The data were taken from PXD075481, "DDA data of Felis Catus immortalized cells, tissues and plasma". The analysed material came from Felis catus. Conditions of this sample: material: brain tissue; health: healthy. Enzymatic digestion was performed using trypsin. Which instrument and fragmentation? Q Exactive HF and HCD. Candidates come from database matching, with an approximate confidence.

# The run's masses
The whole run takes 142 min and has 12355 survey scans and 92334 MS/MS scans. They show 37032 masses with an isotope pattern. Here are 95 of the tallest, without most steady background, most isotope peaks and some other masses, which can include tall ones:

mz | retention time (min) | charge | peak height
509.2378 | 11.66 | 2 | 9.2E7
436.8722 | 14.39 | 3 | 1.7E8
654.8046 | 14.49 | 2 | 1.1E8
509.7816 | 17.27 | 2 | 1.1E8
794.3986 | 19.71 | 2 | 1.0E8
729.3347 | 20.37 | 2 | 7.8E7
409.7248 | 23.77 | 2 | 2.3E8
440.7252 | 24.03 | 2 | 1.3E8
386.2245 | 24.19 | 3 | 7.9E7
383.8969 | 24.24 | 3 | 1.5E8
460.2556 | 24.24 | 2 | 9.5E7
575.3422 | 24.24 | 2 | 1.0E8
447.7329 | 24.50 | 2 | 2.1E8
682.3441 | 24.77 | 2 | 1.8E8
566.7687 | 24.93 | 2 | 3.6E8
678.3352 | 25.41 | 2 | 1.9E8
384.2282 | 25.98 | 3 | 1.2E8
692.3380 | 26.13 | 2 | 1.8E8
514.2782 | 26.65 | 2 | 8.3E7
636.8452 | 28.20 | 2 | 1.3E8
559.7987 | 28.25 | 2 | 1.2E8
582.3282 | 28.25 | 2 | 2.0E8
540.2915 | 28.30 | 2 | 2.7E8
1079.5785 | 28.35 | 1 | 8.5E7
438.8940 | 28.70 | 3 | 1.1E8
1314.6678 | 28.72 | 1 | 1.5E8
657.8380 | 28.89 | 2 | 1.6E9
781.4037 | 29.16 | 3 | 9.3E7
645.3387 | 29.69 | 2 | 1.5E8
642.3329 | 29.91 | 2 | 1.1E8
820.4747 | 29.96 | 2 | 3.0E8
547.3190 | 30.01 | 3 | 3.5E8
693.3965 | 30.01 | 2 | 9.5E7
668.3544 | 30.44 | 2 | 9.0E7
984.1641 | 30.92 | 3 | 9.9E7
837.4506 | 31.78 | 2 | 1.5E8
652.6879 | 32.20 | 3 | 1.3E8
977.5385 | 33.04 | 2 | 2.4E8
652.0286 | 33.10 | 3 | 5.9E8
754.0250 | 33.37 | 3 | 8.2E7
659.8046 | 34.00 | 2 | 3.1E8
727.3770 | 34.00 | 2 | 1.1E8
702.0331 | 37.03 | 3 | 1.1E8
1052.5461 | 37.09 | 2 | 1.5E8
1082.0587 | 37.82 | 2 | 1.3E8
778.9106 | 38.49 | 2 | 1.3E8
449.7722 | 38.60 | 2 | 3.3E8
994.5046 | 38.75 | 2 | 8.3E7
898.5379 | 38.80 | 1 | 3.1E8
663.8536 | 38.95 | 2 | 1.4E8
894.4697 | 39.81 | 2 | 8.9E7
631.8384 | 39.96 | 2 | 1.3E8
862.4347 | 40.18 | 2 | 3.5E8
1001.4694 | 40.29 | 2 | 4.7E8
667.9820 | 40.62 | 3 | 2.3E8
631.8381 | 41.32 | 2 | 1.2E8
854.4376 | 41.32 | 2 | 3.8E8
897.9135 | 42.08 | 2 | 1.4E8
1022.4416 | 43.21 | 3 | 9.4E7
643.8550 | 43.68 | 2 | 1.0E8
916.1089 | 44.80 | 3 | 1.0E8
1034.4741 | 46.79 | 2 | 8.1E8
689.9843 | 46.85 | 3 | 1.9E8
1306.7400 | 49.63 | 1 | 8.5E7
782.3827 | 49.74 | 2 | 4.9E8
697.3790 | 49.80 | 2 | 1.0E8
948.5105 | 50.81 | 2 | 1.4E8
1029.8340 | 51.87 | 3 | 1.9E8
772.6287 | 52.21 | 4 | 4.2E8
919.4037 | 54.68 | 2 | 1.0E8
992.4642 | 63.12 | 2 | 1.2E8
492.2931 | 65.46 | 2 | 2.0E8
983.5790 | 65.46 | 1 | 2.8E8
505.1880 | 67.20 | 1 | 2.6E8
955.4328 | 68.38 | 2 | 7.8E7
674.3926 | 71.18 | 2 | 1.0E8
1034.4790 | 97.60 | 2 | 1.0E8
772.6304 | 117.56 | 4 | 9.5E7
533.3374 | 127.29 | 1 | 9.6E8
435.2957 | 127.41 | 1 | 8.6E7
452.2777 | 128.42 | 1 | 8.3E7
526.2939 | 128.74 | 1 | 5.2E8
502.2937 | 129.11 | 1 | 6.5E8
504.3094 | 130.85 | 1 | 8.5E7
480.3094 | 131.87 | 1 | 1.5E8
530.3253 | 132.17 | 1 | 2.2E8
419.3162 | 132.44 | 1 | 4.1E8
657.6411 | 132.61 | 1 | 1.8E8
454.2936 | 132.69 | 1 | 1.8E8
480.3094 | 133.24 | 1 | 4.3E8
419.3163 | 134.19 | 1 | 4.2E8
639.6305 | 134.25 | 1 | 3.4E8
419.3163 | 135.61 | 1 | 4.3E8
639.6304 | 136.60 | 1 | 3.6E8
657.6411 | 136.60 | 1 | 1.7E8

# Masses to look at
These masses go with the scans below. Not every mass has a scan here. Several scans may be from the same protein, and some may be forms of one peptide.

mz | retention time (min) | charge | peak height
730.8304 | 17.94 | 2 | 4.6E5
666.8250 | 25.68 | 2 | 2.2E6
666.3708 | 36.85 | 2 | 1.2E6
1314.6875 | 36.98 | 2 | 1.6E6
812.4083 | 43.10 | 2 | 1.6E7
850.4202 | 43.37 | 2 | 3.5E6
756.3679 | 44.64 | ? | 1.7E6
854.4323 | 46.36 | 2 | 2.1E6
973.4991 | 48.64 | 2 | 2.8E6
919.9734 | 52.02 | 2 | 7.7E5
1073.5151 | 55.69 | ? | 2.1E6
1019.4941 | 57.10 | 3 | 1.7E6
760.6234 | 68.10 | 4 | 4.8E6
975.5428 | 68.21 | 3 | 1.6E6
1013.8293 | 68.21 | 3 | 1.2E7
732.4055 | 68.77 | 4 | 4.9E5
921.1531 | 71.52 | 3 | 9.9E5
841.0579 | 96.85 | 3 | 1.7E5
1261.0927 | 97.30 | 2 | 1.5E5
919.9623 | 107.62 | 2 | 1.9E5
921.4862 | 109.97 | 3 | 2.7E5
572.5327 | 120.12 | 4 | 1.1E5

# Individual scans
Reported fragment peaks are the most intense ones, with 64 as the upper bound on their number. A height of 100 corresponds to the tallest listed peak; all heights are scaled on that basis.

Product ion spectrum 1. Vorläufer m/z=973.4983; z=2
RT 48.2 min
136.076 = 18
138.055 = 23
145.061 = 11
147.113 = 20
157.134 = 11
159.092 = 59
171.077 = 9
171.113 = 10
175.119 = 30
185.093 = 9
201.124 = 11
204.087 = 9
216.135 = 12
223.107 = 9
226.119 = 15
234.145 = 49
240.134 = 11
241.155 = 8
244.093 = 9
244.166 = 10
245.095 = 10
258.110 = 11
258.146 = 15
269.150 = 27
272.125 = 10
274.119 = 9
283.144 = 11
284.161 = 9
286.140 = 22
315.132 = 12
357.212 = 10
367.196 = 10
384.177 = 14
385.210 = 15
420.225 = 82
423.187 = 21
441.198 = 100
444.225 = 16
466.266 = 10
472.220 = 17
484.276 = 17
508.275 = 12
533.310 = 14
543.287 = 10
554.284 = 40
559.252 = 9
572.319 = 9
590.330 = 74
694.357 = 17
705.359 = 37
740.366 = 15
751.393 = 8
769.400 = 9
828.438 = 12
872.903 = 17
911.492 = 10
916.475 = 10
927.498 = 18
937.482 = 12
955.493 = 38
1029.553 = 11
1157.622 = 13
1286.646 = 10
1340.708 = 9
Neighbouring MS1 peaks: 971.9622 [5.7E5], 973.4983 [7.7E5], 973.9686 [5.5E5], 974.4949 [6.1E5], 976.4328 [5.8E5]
First choice: ALQEAM(ox)EQLEQLELER
Probability correct: 90%
Not ruled out: nothing close
Protein: PH domain-containing protein (SWAP70, A0ABI7Y772)
Interpreted peaks: a2 157.134; y1 175.119; y14-17^2 872.903; y7 916.475; y8 1029.553; y9 1157.622; y10 1286.646

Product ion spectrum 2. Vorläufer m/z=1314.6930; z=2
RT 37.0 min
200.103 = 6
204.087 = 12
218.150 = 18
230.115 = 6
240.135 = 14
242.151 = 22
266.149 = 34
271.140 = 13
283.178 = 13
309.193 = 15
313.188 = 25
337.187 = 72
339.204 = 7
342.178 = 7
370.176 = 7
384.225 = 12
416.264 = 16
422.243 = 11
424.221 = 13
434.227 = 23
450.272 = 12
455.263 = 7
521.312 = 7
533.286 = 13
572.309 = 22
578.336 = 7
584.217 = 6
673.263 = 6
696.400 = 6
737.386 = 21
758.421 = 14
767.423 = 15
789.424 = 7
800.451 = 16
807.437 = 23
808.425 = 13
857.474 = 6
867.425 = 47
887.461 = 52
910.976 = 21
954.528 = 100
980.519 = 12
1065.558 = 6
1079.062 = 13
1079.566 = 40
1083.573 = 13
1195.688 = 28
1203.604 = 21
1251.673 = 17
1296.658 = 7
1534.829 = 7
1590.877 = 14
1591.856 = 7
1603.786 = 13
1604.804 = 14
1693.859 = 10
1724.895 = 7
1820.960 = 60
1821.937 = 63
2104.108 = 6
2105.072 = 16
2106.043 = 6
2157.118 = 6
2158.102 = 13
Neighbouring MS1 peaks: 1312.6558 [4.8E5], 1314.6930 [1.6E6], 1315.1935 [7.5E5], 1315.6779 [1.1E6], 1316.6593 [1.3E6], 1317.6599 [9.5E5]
First choice: LQAASPPAAPPSGSQALEPGPGLVTDAK via the M+1 peak
Probability correct: 90%
Not ruled out: nothing close
Protein: cAMP-dependent protein kinase type II-alpha regulatory subunit (PRKAR2A, A0ABI8AAM4)
Interpreted peaks: y2 218.150; int AAS 230.115; int PAA 240.135; b2 242.151; int PPA 266.149; int QAA 271.140; b3 313.188; int PPAA 337.187; b4 384.225; int PGPGL 422.243; y4 434.227; int PGPGLV 521.312; b9-18 789.424; y8 800.451; b9 807.437; y9 857.474; b10-17 887.461; y19^2 910.976; y10 954.528; y11-18 1065.558; y23^2 1079.062; y23^2 iso1 1079.566; y11 1083.573; y19 1820.960; y23 2157.118

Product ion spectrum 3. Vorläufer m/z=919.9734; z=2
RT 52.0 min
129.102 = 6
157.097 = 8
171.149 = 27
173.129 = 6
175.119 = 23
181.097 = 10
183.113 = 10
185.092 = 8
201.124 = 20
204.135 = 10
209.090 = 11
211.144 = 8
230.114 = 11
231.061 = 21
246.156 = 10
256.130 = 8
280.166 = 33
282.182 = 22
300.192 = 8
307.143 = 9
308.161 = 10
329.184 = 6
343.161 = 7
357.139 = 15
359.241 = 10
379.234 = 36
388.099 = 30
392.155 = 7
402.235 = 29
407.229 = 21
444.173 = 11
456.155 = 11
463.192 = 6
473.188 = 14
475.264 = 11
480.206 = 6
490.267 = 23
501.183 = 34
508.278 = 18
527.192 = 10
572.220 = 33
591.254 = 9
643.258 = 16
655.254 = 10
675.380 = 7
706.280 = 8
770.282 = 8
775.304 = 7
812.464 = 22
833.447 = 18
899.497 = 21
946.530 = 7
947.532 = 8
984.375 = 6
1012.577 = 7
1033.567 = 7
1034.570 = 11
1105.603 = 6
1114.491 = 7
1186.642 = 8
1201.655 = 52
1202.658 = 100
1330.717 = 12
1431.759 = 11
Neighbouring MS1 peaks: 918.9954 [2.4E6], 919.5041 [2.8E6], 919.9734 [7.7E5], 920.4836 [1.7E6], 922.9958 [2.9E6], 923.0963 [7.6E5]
First choice: (ac)-M(ox)EHAFTPLEPLLPTGK
Probability correct: 70%
Not ruled out: nothing close
Protein: Thiamine diphosphokinase (TPK1, A0ABI7Y0C8), if the peptide is right
Interpreted peaks: y1-18 129.102; y2 204.135; b3-64 392.155; y4 402.235; b3 456.155; b4-64 463.192; b4 527.192; b6 775.304; b9 1114.491

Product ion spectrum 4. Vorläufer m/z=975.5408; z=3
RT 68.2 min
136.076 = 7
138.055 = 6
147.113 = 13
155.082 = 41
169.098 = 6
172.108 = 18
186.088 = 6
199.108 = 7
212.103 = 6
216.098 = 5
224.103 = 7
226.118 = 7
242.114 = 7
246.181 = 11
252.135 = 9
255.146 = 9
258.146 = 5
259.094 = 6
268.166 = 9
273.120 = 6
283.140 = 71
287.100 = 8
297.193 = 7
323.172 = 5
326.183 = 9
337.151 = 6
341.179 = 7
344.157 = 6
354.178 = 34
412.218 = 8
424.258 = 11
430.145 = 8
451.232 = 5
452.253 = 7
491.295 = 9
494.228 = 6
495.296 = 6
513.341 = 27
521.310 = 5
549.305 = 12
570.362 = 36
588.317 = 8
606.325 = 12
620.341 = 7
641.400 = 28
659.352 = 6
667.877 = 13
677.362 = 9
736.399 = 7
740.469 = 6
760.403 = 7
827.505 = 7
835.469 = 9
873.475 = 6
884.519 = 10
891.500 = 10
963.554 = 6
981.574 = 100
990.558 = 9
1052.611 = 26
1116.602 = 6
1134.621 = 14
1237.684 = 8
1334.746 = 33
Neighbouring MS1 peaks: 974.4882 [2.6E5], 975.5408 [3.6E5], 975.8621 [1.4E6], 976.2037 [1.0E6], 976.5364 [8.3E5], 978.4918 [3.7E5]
First choice: GPPPSGIATLVSGIAGGGTPGQAPGSVAGPGLVK
Probability correct: 99%
Not ruled out: nothing close
Protein: Dynactin subunit 1 (DCTN1, A0ABI7Y8T0)
Interpreted peaks: y1 147.113; b2 155.082; int AP 169.098; int GQ 186.088; int TP 199.108; int GPG 212.103; int GGT 216.098; int PSG-18 224.103; int APG 226.118; int PSG 242.114; y2 246.181; b3 252.135; int SGI 258.146; int PGL 268.166; int GGGT 273.120; int PGQ 283.140; int PGQA 354.178; int PGSVA 412.218; int PGQAP 451.232; int PPSGI 452.253; y11^2 491.295; y5 513.341; int PPPSGI 549.305; y6 570.362; b7-18 588.317; b7 606.325; y7 641.400; b8-18 659.352; y15^2 667.877; b8 677.362; y8 740.469; b9-18 760.403; y9 827.505; y10 884.519; b10 891.500; y11 981.574; b11 990.558; y12 1052.611; b13-18 1116.602; b13 1134.621; y14 1237.684; y15 1334.746

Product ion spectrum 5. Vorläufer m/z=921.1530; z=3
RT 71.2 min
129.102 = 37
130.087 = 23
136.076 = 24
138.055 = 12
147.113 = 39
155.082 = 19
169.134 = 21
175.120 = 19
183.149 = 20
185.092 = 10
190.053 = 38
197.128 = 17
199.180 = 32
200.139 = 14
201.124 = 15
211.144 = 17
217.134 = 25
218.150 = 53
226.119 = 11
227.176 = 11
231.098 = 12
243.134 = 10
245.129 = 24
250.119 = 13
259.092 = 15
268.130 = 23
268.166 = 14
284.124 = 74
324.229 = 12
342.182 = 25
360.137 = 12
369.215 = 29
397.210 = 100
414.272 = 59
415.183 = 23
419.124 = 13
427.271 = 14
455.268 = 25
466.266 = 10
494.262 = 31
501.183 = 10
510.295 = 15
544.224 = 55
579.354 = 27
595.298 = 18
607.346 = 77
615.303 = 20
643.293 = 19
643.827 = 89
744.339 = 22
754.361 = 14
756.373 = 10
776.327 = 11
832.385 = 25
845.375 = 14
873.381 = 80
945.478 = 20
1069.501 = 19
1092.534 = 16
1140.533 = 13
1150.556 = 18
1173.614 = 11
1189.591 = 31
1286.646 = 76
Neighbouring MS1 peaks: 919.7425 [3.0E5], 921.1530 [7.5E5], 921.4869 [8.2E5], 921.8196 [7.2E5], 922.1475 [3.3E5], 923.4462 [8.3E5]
First choice: LIPGELPIPSTEEVPPFIC(cam)EEPVAK
Probability correct: 90%
Not ruled out: nothing close
Protein: Microtubule-associated protein (MAP4, A0ABI8AQW4)
Interpreted peaks: y1-18 129.102; y1-17 130.087; y1 147.113; a2 199.180; y2-18 200.139; y2-17 201.124; y2 218.150; b2 227.176; int IPG 268.166; int PGE 284.124; b3 324.229; int PPF 342.182; int IPGE 397.210; y4 414.272; int PSTE 415.183; int C(cam)EE 419.124; int PPFI 455.268; int PGELP 494.262; b5 510.295; int PSTEE 544.224; y10^2 595.298; int PGELPI 607.346; int PSTEEV 643.293; y11^2 643.827; int PPFIC(cam)E 744.339; int PFIC(cam)EE 776.327; y7 832.385; y8 945.478; y9 1092.534; y10 1189.591; y11 1286.646

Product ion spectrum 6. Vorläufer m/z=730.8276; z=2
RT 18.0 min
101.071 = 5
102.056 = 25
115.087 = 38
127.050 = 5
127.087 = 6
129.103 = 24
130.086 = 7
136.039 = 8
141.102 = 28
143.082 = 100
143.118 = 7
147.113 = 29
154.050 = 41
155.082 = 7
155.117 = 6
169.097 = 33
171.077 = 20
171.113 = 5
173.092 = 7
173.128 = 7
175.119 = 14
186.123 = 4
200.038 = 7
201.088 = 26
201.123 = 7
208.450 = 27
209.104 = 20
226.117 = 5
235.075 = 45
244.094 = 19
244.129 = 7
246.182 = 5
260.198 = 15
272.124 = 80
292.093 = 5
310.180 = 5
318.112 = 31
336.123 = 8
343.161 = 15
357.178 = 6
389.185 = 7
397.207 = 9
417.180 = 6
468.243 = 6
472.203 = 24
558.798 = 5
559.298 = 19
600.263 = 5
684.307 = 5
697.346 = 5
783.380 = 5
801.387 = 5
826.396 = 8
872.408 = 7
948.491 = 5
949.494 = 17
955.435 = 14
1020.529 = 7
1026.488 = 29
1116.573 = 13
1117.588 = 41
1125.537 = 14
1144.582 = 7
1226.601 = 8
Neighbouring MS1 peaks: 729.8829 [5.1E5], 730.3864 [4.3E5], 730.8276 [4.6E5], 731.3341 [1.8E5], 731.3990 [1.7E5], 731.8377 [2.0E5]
First choice: SM(ox)TVAEEQTASYK
Probability correct: 99%
Not ruled out: nothing close
Protein: Microtubule-associated protein (MAP4, A0ABI8AQW4)
Interpreted peaks: immonium Q 101.071; immonium E 102.056; y1-18 129.103; y1-17 130.086; y1 147.113; b2-64 171.077; b2 235.075; b3-64 272.124; y2 310.180; b3-18 318.112; b3 336.123; y3 397.207; b4-18 417.180; y4 468.243; y6 697.346; y7 826.396; y8 955.435; y9 1026.488; y10 1125.537; y11 1226.601

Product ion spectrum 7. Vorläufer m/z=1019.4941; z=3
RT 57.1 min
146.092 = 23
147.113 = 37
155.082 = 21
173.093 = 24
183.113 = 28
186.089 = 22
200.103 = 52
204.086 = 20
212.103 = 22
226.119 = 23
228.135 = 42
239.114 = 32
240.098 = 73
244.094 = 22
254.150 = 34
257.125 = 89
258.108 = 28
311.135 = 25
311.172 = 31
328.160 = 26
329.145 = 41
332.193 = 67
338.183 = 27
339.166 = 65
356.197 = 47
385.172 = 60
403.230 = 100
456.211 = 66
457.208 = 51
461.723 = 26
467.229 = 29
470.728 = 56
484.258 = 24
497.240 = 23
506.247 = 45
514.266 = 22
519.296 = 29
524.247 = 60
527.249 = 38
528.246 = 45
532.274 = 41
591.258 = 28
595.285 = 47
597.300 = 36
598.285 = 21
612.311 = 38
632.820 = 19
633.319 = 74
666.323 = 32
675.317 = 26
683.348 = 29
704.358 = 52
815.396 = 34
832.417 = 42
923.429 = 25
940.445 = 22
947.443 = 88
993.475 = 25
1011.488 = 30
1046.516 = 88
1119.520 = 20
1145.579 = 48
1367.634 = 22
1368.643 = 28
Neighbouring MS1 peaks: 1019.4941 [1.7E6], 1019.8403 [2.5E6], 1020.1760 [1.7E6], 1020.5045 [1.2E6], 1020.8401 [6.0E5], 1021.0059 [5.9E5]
First choice: QQVQGAAQEAVTAAGSSAQQVVDQATEAGQK
Probability correct: 99%
Not ruled out: nothing close
Protein: Adipogenesis regulatory factor (ADIRF, A0ABI7WPW1)
Interpreted peaks: y1 147.113; int TA-18 155.082; int TA 173.093; int QG 186.089; int AQ 200.103; int QV 228.135; b2-18 239.114; b2-17 240.098; int DQ 244.094; b2 257.125; int QE 258.108; int AQE-18 311.135; int AQQ 328.160; int AQE 329.145; y3 332.193; b3-18 338.183; b3-17 339.166; b3 356.197; y4 403.230; b4-17 467.229; y5-18 514.266; b5-17 524.247; y5 532.274; b6-17 595.285; b6 612.311; y6 633.319; b7-17 666.323; b7 683.348; y7 704.358; y8-17 815.396; y8 832.417; b9-17 923.429; b9 940.445; y9 947.443; b10-18 993.475; b10 1011.488; y10 1046.516; y11 1145.579

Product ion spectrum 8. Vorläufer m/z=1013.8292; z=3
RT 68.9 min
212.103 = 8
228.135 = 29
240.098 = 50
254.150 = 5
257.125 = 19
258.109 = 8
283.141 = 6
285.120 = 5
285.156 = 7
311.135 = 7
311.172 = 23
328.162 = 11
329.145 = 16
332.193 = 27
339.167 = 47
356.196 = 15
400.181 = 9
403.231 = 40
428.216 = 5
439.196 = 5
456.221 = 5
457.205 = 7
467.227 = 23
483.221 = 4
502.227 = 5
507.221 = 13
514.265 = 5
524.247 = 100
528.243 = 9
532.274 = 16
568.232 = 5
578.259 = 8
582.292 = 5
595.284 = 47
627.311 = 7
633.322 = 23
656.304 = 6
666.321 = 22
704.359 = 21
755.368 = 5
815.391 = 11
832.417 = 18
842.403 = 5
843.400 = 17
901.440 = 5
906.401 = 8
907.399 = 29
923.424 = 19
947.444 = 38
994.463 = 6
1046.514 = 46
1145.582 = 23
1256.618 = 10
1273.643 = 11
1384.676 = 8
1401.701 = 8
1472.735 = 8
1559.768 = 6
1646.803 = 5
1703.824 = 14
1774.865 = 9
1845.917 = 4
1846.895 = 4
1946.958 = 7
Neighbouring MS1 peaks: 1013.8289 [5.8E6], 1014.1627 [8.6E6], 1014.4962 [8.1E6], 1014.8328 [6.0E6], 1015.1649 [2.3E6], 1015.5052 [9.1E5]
Compared with scan 7, the neutral mass is about 16.99 Da lighter. Shared peaks include scan 7's y4, y5, y6, y7, y8, y9, y10 and y11.
First choice: (pyro)-QQVQGAAQEAVTAAGSSAQQVVDQATEAGQK
Probability correct: 99%
Not ruled out: nothing close
Protein: Adipogenesis regulatory factor (ADIRF, A0ABI7WPW1)
Interpreted peaks: a2 212.103; int QV 228.135; b2 240.098; int QQ 257.125; int QE 258.109; int VQG 285.156; int AQE-18 311.135; a3 311.172; int AQQ 328.162; int AQE 329.145; y3 332.193; b3 339.167; int QVQ 356.196; int AAQE 400.181; y4 403.231; int QEAV 428.216; b4 467.227; b5-17 507.221; y5-18 514.265; b5 524.247; y5 532.274; b6-17 578.259; b6 595.284; y6 633.322; b7 666.321; y7 704.359; y8-17 815.391; y8 832.417; b9-17 906.401; b9 923.424; y9 947.444; b10 994.463; y10 1046.514; y11 1145.582; y12-17 1256.618; y12 1273.643; y13-17 1384.676; y13 1401.701; y14 1472.735; y15 1559.768; y16 1646.803; y17 1703.824; y18 1774.865; y20 1946.958

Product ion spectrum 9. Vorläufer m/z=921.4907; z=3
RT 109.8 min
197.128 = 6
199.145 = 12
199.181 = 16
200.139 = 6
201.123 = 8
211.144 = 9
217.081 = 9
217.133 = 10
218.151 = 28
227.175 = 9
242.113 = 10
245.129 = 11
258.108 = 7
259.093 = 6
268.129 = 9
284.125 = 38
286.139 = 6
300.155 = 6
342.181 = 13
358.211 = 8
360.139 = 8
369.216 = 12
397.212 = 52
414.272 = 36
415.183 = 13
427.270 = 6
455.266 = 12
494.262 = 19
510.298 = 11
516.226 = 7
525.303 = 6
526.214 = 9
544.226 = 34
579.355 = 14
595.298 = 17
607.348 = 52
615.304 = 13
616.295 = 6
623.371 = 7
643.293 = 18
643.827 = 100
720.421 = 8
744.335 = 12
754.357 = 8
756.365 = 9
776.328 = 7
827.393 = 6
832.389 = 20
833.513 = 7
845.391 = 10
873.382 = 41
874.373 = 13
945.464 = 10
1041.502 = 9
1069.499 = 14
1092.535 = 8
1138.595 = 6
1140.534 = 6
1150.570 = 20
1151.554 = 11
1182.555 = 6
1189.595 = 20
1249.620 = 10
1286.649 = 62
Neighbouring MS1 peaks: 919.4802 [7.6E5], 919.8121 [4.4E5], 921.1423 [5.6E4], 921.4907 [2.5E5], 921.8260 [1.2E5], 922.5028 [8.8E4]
First choice: LIPGELPIPSTEEVPPFIC(cam)EEPVAK via the M+1 peak
Probability correct: 99%
Not ruled out: nothing close
Protein: Microtubule-associated protein (MAP4, A0ABI8AQW4)
Interpreted peaks: a2 199.181; y2-18 200.139; y2-17 201.123; y2 218.151; b2 227.175; int PST-18 268.129; int PGE 284.125; int PST 286.139; int GEL 300.155; int PPF 342.181; int PFI 358.211; int TEE 360.139; int IPGE 397.212; y4 414.272; int PSTE 415.183; int PPFI 455.266; int PGELP 494.262; b5 510.298; y5-18 525.303; int PSTEE 544.226; y10^2 595.298; int PGELPI 607.348; b6 623.371; int PSTEEV 643.293; y11^2 643.827; b7 720.421; int PPFIC(cam)E 744.335; int PFIC(cam)EE 776.328; y7 832.389; b8 833.513; y8 945.464; y9 1092.535; y10 1189.595; y11 1286.649

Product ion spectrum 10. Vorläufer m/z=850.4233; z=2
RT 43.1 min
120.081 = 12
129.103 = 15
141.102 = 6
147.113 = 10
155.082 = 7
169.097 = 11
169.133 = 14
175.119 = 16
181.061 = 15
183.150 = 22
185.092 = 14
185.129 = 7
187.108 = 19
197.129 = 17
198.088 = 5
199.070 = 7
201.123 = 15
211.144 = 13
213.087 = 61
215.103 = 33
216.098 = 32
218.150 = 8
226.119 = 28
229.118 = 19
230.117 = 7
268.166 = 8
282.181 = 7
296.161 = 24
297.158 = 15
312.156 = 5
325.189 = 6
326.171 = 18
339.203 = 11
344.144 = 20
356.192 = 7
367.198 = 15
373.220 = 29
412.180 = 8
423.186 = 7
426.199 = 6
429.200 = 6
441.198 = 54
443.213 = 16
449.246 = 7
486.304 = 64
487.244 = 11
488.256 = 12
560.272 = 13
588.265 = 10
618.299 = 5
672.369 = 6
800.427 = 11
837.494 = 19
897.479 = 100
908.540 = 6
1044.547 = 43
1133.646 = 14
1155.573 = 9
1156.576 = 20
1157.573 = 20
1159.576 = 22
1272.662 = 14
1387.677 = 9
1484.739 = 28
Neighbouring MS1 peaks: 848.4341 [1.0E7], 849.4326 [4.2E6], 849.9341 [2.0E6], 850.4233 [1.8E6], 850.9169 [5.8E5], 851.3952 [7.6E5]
First choice: SQPDLDFPGAADIPTR
Probability correct: 99%
Not ruled out: nothing close
Protein: Microtubule-associated protein (MAP4, A0ABI8AQW4)
Interpreted peaks: immonium F 120.081; y1 175.119; b2-18 198.088; b2-17 199.070; b2 216.098; int PGA 226.119; int PGAA 297.158; int PDL 326.171; int DLD 344.144; y3-17 356.192; y3 373.220; int PGAAD 412.180; int PDLD 441.198; y9^2 449.246; y4 486.304; int PDLDF 588.265; y6 672.369; y8 800.427; y9 897.479; y10 1044.547; y11 1159.576; y12 1272.662; y13 1387.677; y14 1484.739

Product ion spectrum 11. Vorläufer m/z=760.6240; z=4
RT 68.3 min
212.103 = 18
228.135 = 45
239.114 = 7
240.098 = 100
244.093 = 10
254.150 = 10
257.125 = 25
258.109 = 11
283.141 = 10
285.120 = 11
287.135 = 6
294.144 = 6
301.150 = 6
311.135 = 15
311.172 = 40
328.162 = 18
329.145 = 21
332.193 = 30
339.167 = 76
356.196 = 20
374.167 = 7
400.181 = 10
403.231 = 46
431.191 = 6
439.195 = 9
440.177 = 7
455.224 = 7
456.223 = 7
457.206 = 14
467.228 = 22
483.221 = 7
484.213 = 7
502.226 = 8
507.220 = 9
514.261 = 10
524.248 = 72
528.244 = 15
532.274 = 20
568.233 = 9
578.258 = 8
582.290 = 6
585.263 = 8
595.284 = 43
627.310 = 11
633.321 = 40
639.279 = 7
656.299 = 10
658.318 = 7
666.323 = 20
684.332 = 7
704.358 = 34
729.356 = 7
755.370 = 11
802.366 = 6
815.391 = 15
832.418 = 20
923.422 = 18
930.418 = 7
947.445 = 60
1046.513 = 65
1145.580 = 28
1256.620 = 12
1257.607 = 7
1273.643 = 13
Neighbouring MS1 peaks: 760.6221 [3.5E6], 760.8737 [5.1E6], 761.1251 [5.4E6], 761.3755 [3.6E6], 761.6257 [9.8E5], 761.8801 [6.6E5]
The same neutral mass as scan 8, in a different charge state. The peaks in common include scan 8's y5, y6, y7, y8, y9, y10, y11 and y12.
First choice: (pyro)-QQVQGAAQEAVTAAGSSAQQVVDQATEAGQK
Probability correct: 99%
Not ruled out: nothing close
Protein: Adipogenesis regulatory factor (ADIRF, A0ABI7WPW1)
Interpreted peaks: a2 212.103; int QV 228.135; b2 240.098; int DQ 244.093; int QQ 257.125; int QE 258.109; int QAT-18 283.141; int SAQ 287.135; int QAT 301.150; int AQE-18 311.135; a3 311.172; int AQQ 328.162; int AQE 329.145; y3 332.193; b3 339.167; int QVQ 356.196; int SSAQ 374.167; int AAQE 400.181; y4 403.231; b4 467.228; b5-17 507.220; y5-18 514.261; b5 524.248; y5 532.274; b6-17 578.258; b6 595.284; y6 633.321; b7 666.323; y7 704.358; y8-17 815.391; y8 832.418; b9 923.422; y9-17 930.418; y9 947.445; y10 1046.513; y11 1145.580; y12-17 1256.620; y12 1273.643

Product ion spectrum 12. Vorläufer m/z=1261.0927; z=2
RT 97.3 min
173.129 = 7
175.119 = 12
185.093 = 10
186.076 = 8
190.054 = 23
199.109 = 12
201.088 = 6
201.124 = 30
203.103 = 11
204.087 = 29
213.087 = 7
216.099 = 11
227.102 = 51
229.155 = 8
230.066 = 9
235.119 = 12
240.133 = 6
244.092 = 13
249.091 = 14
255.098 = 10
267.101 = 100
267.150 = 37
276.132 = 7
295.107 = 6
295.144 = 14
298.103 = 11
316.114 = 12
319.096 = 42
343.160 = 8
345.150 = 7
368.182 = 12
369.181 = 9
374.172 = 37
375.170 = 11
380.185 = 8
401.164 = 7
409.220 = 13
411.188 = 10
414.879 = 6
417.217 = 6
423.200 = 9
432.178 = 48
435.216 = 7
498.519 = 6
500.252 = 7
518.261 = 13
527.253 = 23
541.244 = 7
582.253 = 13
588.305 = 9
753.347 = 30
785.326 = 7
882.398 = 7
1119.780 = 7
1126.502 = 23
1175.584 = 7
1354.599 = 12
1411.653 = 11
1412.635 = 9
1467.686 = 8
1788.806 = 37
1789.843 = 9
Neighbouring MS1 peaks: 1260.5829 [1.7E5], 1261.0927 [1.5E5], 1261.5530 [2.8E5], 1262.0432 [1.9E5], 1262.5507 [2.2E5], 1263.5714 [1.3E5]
First choice: (ac)-M(ox)ELLSTPHSIEVNNITC(cam)DSFR
Probability correct: 99%
Not ruled out: nothing close
Protein: Phytanoyl-CoA hydroxylase-interacting protein (PHYHIP, A0ABI7Y4M5)
Interpreted peaks: y1 175.119; b1 190.054; b2-64 255.098; b2 319.096; int EVN 343.160; b3-64 368.182; int ITC(cam) 375.170; y3 409.220; int STPH 423.200; b3 432.178; b4-18 527.253; y6 785.326; y9 1126.502; y11 1354.599; y12 1467.686; y15 1788.806

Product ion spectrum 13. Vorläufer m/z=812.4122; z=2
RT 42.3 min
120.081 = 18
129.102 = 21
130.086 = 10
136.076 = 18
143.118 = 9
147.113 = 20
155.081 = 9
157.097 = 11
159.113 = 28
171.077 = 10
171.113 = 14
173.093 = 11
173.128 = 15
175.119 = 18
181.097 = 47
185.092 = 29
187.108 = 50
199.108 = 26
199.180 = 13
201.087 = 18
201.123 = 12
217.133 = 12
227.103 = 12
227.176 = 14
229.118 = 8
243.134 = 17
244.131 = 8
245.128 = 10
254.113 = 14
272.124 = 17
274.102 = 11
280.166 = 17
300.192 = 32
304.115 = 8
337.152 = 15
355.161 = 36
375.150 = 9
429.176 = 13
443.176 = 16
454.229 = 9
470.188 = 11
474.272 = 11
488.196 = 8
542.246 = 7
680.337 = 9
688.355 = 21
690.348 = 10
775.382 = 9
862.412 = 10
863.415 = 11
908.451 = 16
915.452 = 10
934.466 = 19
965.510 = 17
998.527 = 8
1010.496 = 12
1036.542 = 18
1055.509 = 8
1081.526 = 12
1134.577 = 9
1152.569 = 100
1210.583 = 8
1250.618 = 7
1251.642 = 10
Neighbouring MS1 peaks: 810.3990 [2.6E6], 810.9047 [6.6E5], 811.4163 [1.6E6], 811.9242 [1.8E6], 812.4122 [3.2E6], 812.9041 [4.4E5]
First choice: SSPTVPFVEFSSSPR
Probability correct: 98%
Not ruled out: nothing close
Protein: LIM and calponin homology domains 1 (LIMCH1, A0ABI7ZIM3)
Interpreted peaks: immonium F 120.081; y1 175.119; a3 244.131; b3-18 254.113; b3 272.124; b4-18 355.161; b5-18 454.229; y6 680.337; y8 908.451; y9 1055.509; y10 1152.569; y11 1251.642

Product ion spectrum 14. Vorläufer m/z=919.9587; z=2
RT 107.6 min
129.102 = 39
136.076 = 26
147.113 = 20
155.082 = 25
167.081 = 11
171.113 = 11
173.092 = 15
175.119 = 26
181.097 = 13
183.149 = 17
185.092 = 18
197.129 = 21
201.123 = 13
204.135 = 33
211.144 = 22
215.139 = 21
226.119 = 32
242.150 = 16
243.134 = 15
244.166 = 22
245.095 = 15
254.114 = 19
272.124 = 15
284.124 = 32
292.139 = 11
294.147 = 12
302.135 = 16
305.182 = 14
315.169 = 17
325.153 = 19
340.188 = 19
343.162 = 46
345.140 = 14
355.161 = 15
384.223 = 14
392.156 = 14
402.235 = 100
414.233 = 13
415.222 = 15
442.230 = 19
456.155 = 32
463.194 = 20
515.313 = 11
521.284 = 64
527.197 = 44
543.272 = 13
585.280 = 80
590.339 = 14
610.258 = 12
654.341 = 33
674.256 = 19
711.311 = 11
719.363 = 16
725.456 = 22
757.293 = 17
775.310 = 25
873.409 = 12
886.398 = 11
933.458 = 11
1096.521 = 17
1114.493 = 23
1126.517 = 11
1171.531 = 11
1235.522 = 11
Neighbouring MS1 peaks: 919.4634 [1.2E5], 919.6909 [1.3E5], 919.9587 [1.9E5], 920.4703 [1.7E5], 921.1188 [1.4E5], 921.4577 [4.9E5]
First choice: (ac)-M(ox)EHAFTPLEPLLPTGK
Probability correct: 99%
Not ruled out: nothing close
Protein: Thiamine diphosphokinase (TPK1, A0ABI7Y0C8)
Interpreted peaks: y1-18 129.102; y1 147.113; y2 204.135; y3 305.182; int PLE 340.188; y4-18 384.223; b3-64 392.156; y4 402.235; b3 456.155; b4-64 463.194; b4 527.197; b5 674.256; b6-64 711.311; b12^2 719.363; y7 725.456; b6-18 757.293; b6 775.310; b9 1114.493

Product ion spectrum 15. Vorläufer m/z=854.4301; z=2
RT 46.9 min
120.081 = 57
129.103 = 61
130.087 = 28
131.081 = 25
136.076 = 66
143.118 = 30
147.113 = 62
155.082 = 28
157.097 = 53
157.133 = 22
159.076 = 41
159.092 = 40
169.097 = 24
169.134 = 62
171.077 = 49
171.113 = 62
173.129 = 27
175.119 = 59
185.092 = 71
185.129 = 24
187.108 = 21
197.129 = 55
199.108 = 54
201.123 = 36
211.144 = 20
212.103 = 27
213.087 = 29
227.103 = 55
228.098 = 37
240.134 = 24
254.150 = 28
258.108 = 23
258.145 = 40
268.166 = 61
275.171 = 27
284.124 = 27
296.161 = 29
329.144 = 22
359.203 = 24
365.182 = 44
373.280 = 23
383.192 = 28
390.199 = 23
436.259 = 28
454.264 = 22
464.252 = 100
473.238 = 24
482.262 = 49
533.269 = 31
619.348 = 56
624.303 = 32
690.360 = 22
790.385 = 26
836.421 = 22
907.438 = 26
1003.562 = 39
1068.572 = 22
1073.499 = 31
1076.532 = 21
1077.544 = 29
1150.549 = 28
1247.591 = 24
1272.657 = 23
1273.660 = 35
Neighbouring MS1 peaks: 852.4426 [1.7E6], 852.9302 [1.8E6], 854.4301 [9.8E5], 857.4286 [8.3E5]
First choice: SPEPEATLTYPFLDK
Probability correct: 60%
Not ruled out: nothing close
Protein: LIM and calponin homology domains 1 (LIMCH1, A0ABI7ZIM3), if the peptide is right
Interpreted peaks: immonium F 120.081; y1-18 129.103; y1-17 130.087; immonium Y 136.076; y1 147.113; a2 157.097; b2 185.092; y5 619.348

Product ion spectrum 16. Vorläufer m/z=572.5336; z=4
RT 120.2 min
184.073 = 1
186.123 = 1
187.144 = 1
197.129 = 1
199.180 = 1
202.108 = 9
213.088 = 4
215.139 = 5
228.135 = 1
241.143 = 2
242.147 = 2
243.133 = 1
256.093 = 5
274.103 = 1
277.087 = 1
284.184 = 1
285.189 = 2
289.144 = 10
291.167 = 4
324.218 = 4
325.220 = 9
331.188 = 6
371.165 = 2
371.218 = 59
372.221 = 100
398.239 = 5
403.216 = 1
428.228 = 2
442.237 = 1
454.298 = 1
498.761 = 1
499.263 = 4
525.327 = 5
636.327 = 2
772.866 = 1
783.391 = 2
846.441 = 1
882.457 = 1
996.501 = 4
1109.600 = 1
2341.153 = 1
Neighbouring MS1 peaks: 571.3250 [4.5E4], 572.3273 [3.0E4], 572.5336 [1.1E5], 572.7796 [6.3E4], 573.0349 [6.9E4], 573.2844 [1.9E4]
First choice: GSELETAM(ox)ETLINVFHAHSGK
Probability correct: 90%
Not ruled out: nothing close
Protein: Protein S100-A1 (S100A1, A0ABI7WT76)
Interpreted peaks: y2-18 186.123; b3-18 256.093; b3 274.103; y3 291.167; y4 428.228; y9^2 498.761; y5 499.263; y6 636.327; y7 783.391; y8 882.457; y9 996.501; y10 1109.600

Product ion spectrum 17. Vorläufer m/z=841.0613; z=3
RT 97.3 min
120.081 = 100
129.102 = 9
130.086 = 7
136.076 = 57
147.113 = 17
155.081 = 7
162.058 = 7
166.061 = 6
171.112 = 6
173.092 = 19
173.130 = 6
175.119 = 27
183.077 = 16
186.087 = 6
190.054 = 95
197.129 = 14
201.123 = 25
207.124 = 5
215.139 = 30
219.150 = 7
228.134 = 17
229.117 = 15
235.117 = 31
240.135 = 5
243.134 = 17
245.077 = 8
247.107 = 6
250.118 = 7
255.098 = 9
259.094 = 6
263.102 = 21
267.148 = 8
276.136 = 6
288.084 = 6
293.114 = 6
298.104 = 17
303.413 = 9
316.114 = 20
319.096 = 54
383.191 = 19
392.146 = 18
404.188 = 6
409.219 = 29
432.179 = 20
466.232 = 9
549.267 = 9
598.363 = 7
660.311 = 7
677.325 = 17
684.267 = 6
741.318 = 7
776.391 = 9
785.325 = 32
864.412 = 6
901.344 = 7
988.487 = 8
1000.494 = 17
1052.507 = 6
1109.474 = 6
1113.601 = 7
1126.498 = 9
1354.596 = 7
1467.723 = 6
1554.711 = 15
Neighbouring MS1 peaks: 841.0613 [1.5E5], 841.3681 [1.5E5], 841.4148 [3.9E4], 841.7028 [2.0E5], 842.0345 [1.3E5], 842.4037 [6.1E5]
The same neutral mass as scan 12, at another charge and at about the same time. The peaks in common include scan 12's b1, b2, b3, y1, y3, y6, y9 and y11.
First choice: (ac)-M(ox)ELLSTPHSIEVNNITC(cam)DSFR
Probability correct: 99%
Not ruled out: nothing close
Protein: Phytanoyl-CoA hydroxylase-interacting protein (PHYHIP, A0ABI7Y4M5)
Interpreted peaks: immonium F 120.081; a1 162.058; int LS-28 173.130; y1 175.119; b1 190.054; int IT-18 197.129; int LS 201.123; int PH-28 207.124; int IT 215.139; int NI 228.134; int EV 229.117; int PH 235.117; int EL 243.134; b2-64 255.098; b2 319.096; a3 404.188; y3 409.219; b3 432.179; y6 785.325; y9-17 1109.474; y9 1126.498; y11 1354.596; y13 1554.711

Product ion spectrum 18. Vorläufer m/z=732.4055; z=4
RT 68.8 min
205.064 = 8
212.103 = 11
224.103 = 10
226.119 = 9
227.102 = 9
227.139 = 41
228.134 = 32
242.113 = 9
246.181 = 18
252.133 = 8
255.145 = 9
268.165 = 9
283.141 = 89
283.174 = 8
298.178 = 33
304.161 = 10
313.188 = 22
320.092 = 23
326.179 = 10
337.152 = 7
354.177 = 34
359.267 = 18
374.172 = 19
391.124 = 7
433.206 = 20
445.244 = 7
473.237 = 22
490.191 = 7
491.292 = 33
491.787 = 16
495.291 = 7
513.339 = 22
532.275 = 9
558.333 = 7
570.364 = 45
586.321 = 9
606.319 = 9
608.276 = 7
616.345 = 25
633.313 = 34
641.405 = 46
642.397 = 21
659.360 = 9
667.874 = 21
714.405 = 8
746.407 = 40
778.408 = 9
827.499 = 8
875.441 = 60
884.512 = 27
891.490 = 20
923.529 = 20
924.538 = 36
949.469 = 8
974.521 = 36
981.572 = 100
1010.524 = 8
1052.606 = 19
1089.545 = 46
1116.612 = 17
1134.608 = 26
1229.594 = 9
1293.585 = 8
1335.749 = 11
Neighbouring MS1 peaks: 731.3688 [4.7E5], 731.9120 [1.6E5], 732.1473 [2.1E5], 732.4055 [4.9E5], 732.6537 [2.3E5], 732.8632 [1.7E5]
First choice: GPPPSGIATLVSGIAGGGTPGQAPGSVAGPGLVK via the M+2 peak
Probability correct: 90%
Not ruled out: nothing close
Protein: Dynactin subunit 1 (DCTN1, A0ABI7Y8T0)
Interpreted peaks: int GPG 212.103; int PSG-18 224.103; int APG 226.119; int VAG 228.134; int PSG 242.113; y2 246.181; b3 252.133; int PGL 268.165; int PGQ 283.141; int PGQA 354.177; y3 359.267; y11^2 491.292; y5 513.339; y6 570.364; b7 606.319; y7 641.405; b8-18 659.360; y15^2 667.874; b9 778.408; y9 827.499; y10 884.512; b10 891.490; y11 981.572; y12 1052.606; b13-18 1116.612; b13 1134.608

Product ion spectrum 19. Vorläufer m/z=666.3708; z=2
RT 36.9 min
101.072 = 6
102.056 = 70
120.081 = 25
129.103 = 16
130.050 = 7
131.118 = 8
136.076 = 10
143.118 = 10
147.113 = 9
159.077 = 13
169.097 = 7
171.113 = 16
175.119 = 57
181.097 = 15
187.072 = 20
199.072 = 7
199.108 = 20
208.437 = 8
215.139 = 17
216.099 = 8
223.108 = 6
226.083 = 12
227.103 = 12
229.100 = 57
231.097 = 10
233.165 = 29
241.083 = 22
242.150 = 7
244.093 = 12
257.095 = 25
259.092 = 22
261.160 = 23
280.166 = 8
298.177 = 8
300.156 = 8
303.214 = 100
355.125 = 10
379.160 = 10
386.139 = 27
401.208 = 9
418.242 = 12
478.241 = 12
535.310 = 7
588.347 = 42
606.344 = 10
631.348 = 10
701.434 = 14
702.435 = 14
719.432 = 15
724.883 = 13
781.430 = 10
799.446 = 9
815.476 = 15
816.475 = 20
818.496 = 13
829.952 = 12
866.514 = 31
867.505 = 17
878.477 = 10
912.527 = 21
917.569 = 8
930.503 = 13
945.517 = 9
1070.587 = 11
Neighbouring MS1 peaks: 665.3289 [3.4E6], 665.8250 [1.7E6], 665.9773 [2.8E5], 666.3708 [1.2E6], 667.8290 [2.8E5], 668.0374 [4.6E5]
First choice: ESPTVVLASSLTK
Probability correct: 99%
Not ruled out: nothing close
Protein: LIM and calponin homology domains 1 (LIMCH1, A0ABI7ZIM3)
Interpreted peaks: a1 102.056; y1-18 129.103; y1 147.113; b2-18 199.072; y5 535.310; y6 606.344; y7 719.432; y8 818.496; y9 917.569

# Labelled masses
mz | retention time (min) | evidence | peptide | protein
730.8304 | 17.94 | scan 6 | SM(ox)TVAEEQTASYK | MAP4
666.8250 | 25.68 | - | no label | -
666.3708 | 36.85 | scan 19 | ESPTVVLASSLTK | LIMCH1
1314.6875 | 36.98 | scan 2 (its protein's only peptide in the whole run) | LQAASPPAAPPSGSQALEPGPGLVTDAK via the M+1 peak | PRKAR2A (rests on one peptide)
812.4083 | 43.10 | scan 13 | SSPTVPFVEFSSSPR | LIMCH1
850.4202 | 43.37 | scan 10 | SQPDLDFPGAADIPTR | MAP4
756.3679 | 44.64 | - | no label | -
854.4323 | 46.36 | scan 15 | SPEPEATLTYPFLDK (uncertain) | LIMCH1, if the peptide is right
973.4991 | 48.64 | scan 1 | ALQEAM(ox)EQLEQLELER | SWAP70
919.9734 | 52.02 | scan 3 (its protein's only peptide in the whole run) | (ac)-M(ox)EHAFTPLEPLLPTGK (uncertain) | TPK1, if the peptide is right (rests on one peptide)
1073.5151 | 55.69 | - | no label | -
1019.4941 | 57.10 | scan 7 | QQVQGAAQEAVTAAGSSAQQVVDQATEAGQK | ADIRF
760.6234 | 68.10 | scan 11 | (pyro)-QQVQGAAQEAVTAAGSSAQQVVDQATEAGQK | ADIRF
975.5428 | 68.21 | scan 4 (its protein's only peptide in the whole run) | GPPPSGIATLVSGIAGGGTPGQAPGSVAGPGLVK | DCTN1 (rests on one peptide)
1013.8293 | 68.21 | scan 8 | (pyro)-QQVQGAAQEAVTAAGSSAQQVVDQATEAGQK | ADIRF
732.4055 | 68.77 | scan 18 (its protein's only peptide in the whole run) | GPPPSGIATLVSGIAGGGTPGQAPGSVAGPGLVK via the M+2 peak | DCTN1 (rests on one peptide)
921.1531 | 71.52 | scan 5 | LIPGELPIPSTEEVPPFIC(cam)EEPVAK | MAP4
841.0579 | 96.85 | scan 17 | (ac)-M(ox)ELLSTPHSIEVNNITC(cam)DSFR | PHYHIP
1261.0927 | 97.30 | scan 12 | (ac)-M(ox)ELLSTPHSIEVNNITC(cam)DSFR | PHYHIP
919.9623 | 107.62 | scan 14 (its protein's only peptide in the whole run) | (ac)-M(ox)EHAFTPLEPLLPTGK | TPK1 (rests on one peptide)
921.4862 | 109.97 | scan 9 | LIPGELPIPSTEEVPPFIC(cam)EEPVAK via the M+1 peak | MAP4
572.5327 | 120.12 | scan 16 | GSELETAM(ox)ETLINVFHAHSGK | S100A1

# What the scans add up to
- Scans 5, 6, 9 and 10: 3 peptides of Microtubule-associated protein (MAP4, A0ABI8AQW4). These scans cover residues 159-174 and 353-390 of its 973 residues.
- Scans 13 and 19: 2 peptides of LIM and calponin homology domains 1 (LIMCH1, A0ABI7ZIM3). These scans cover residues 1120-1132 and 1213-1227 of its 1653 residues. Scan 15 may belong here too.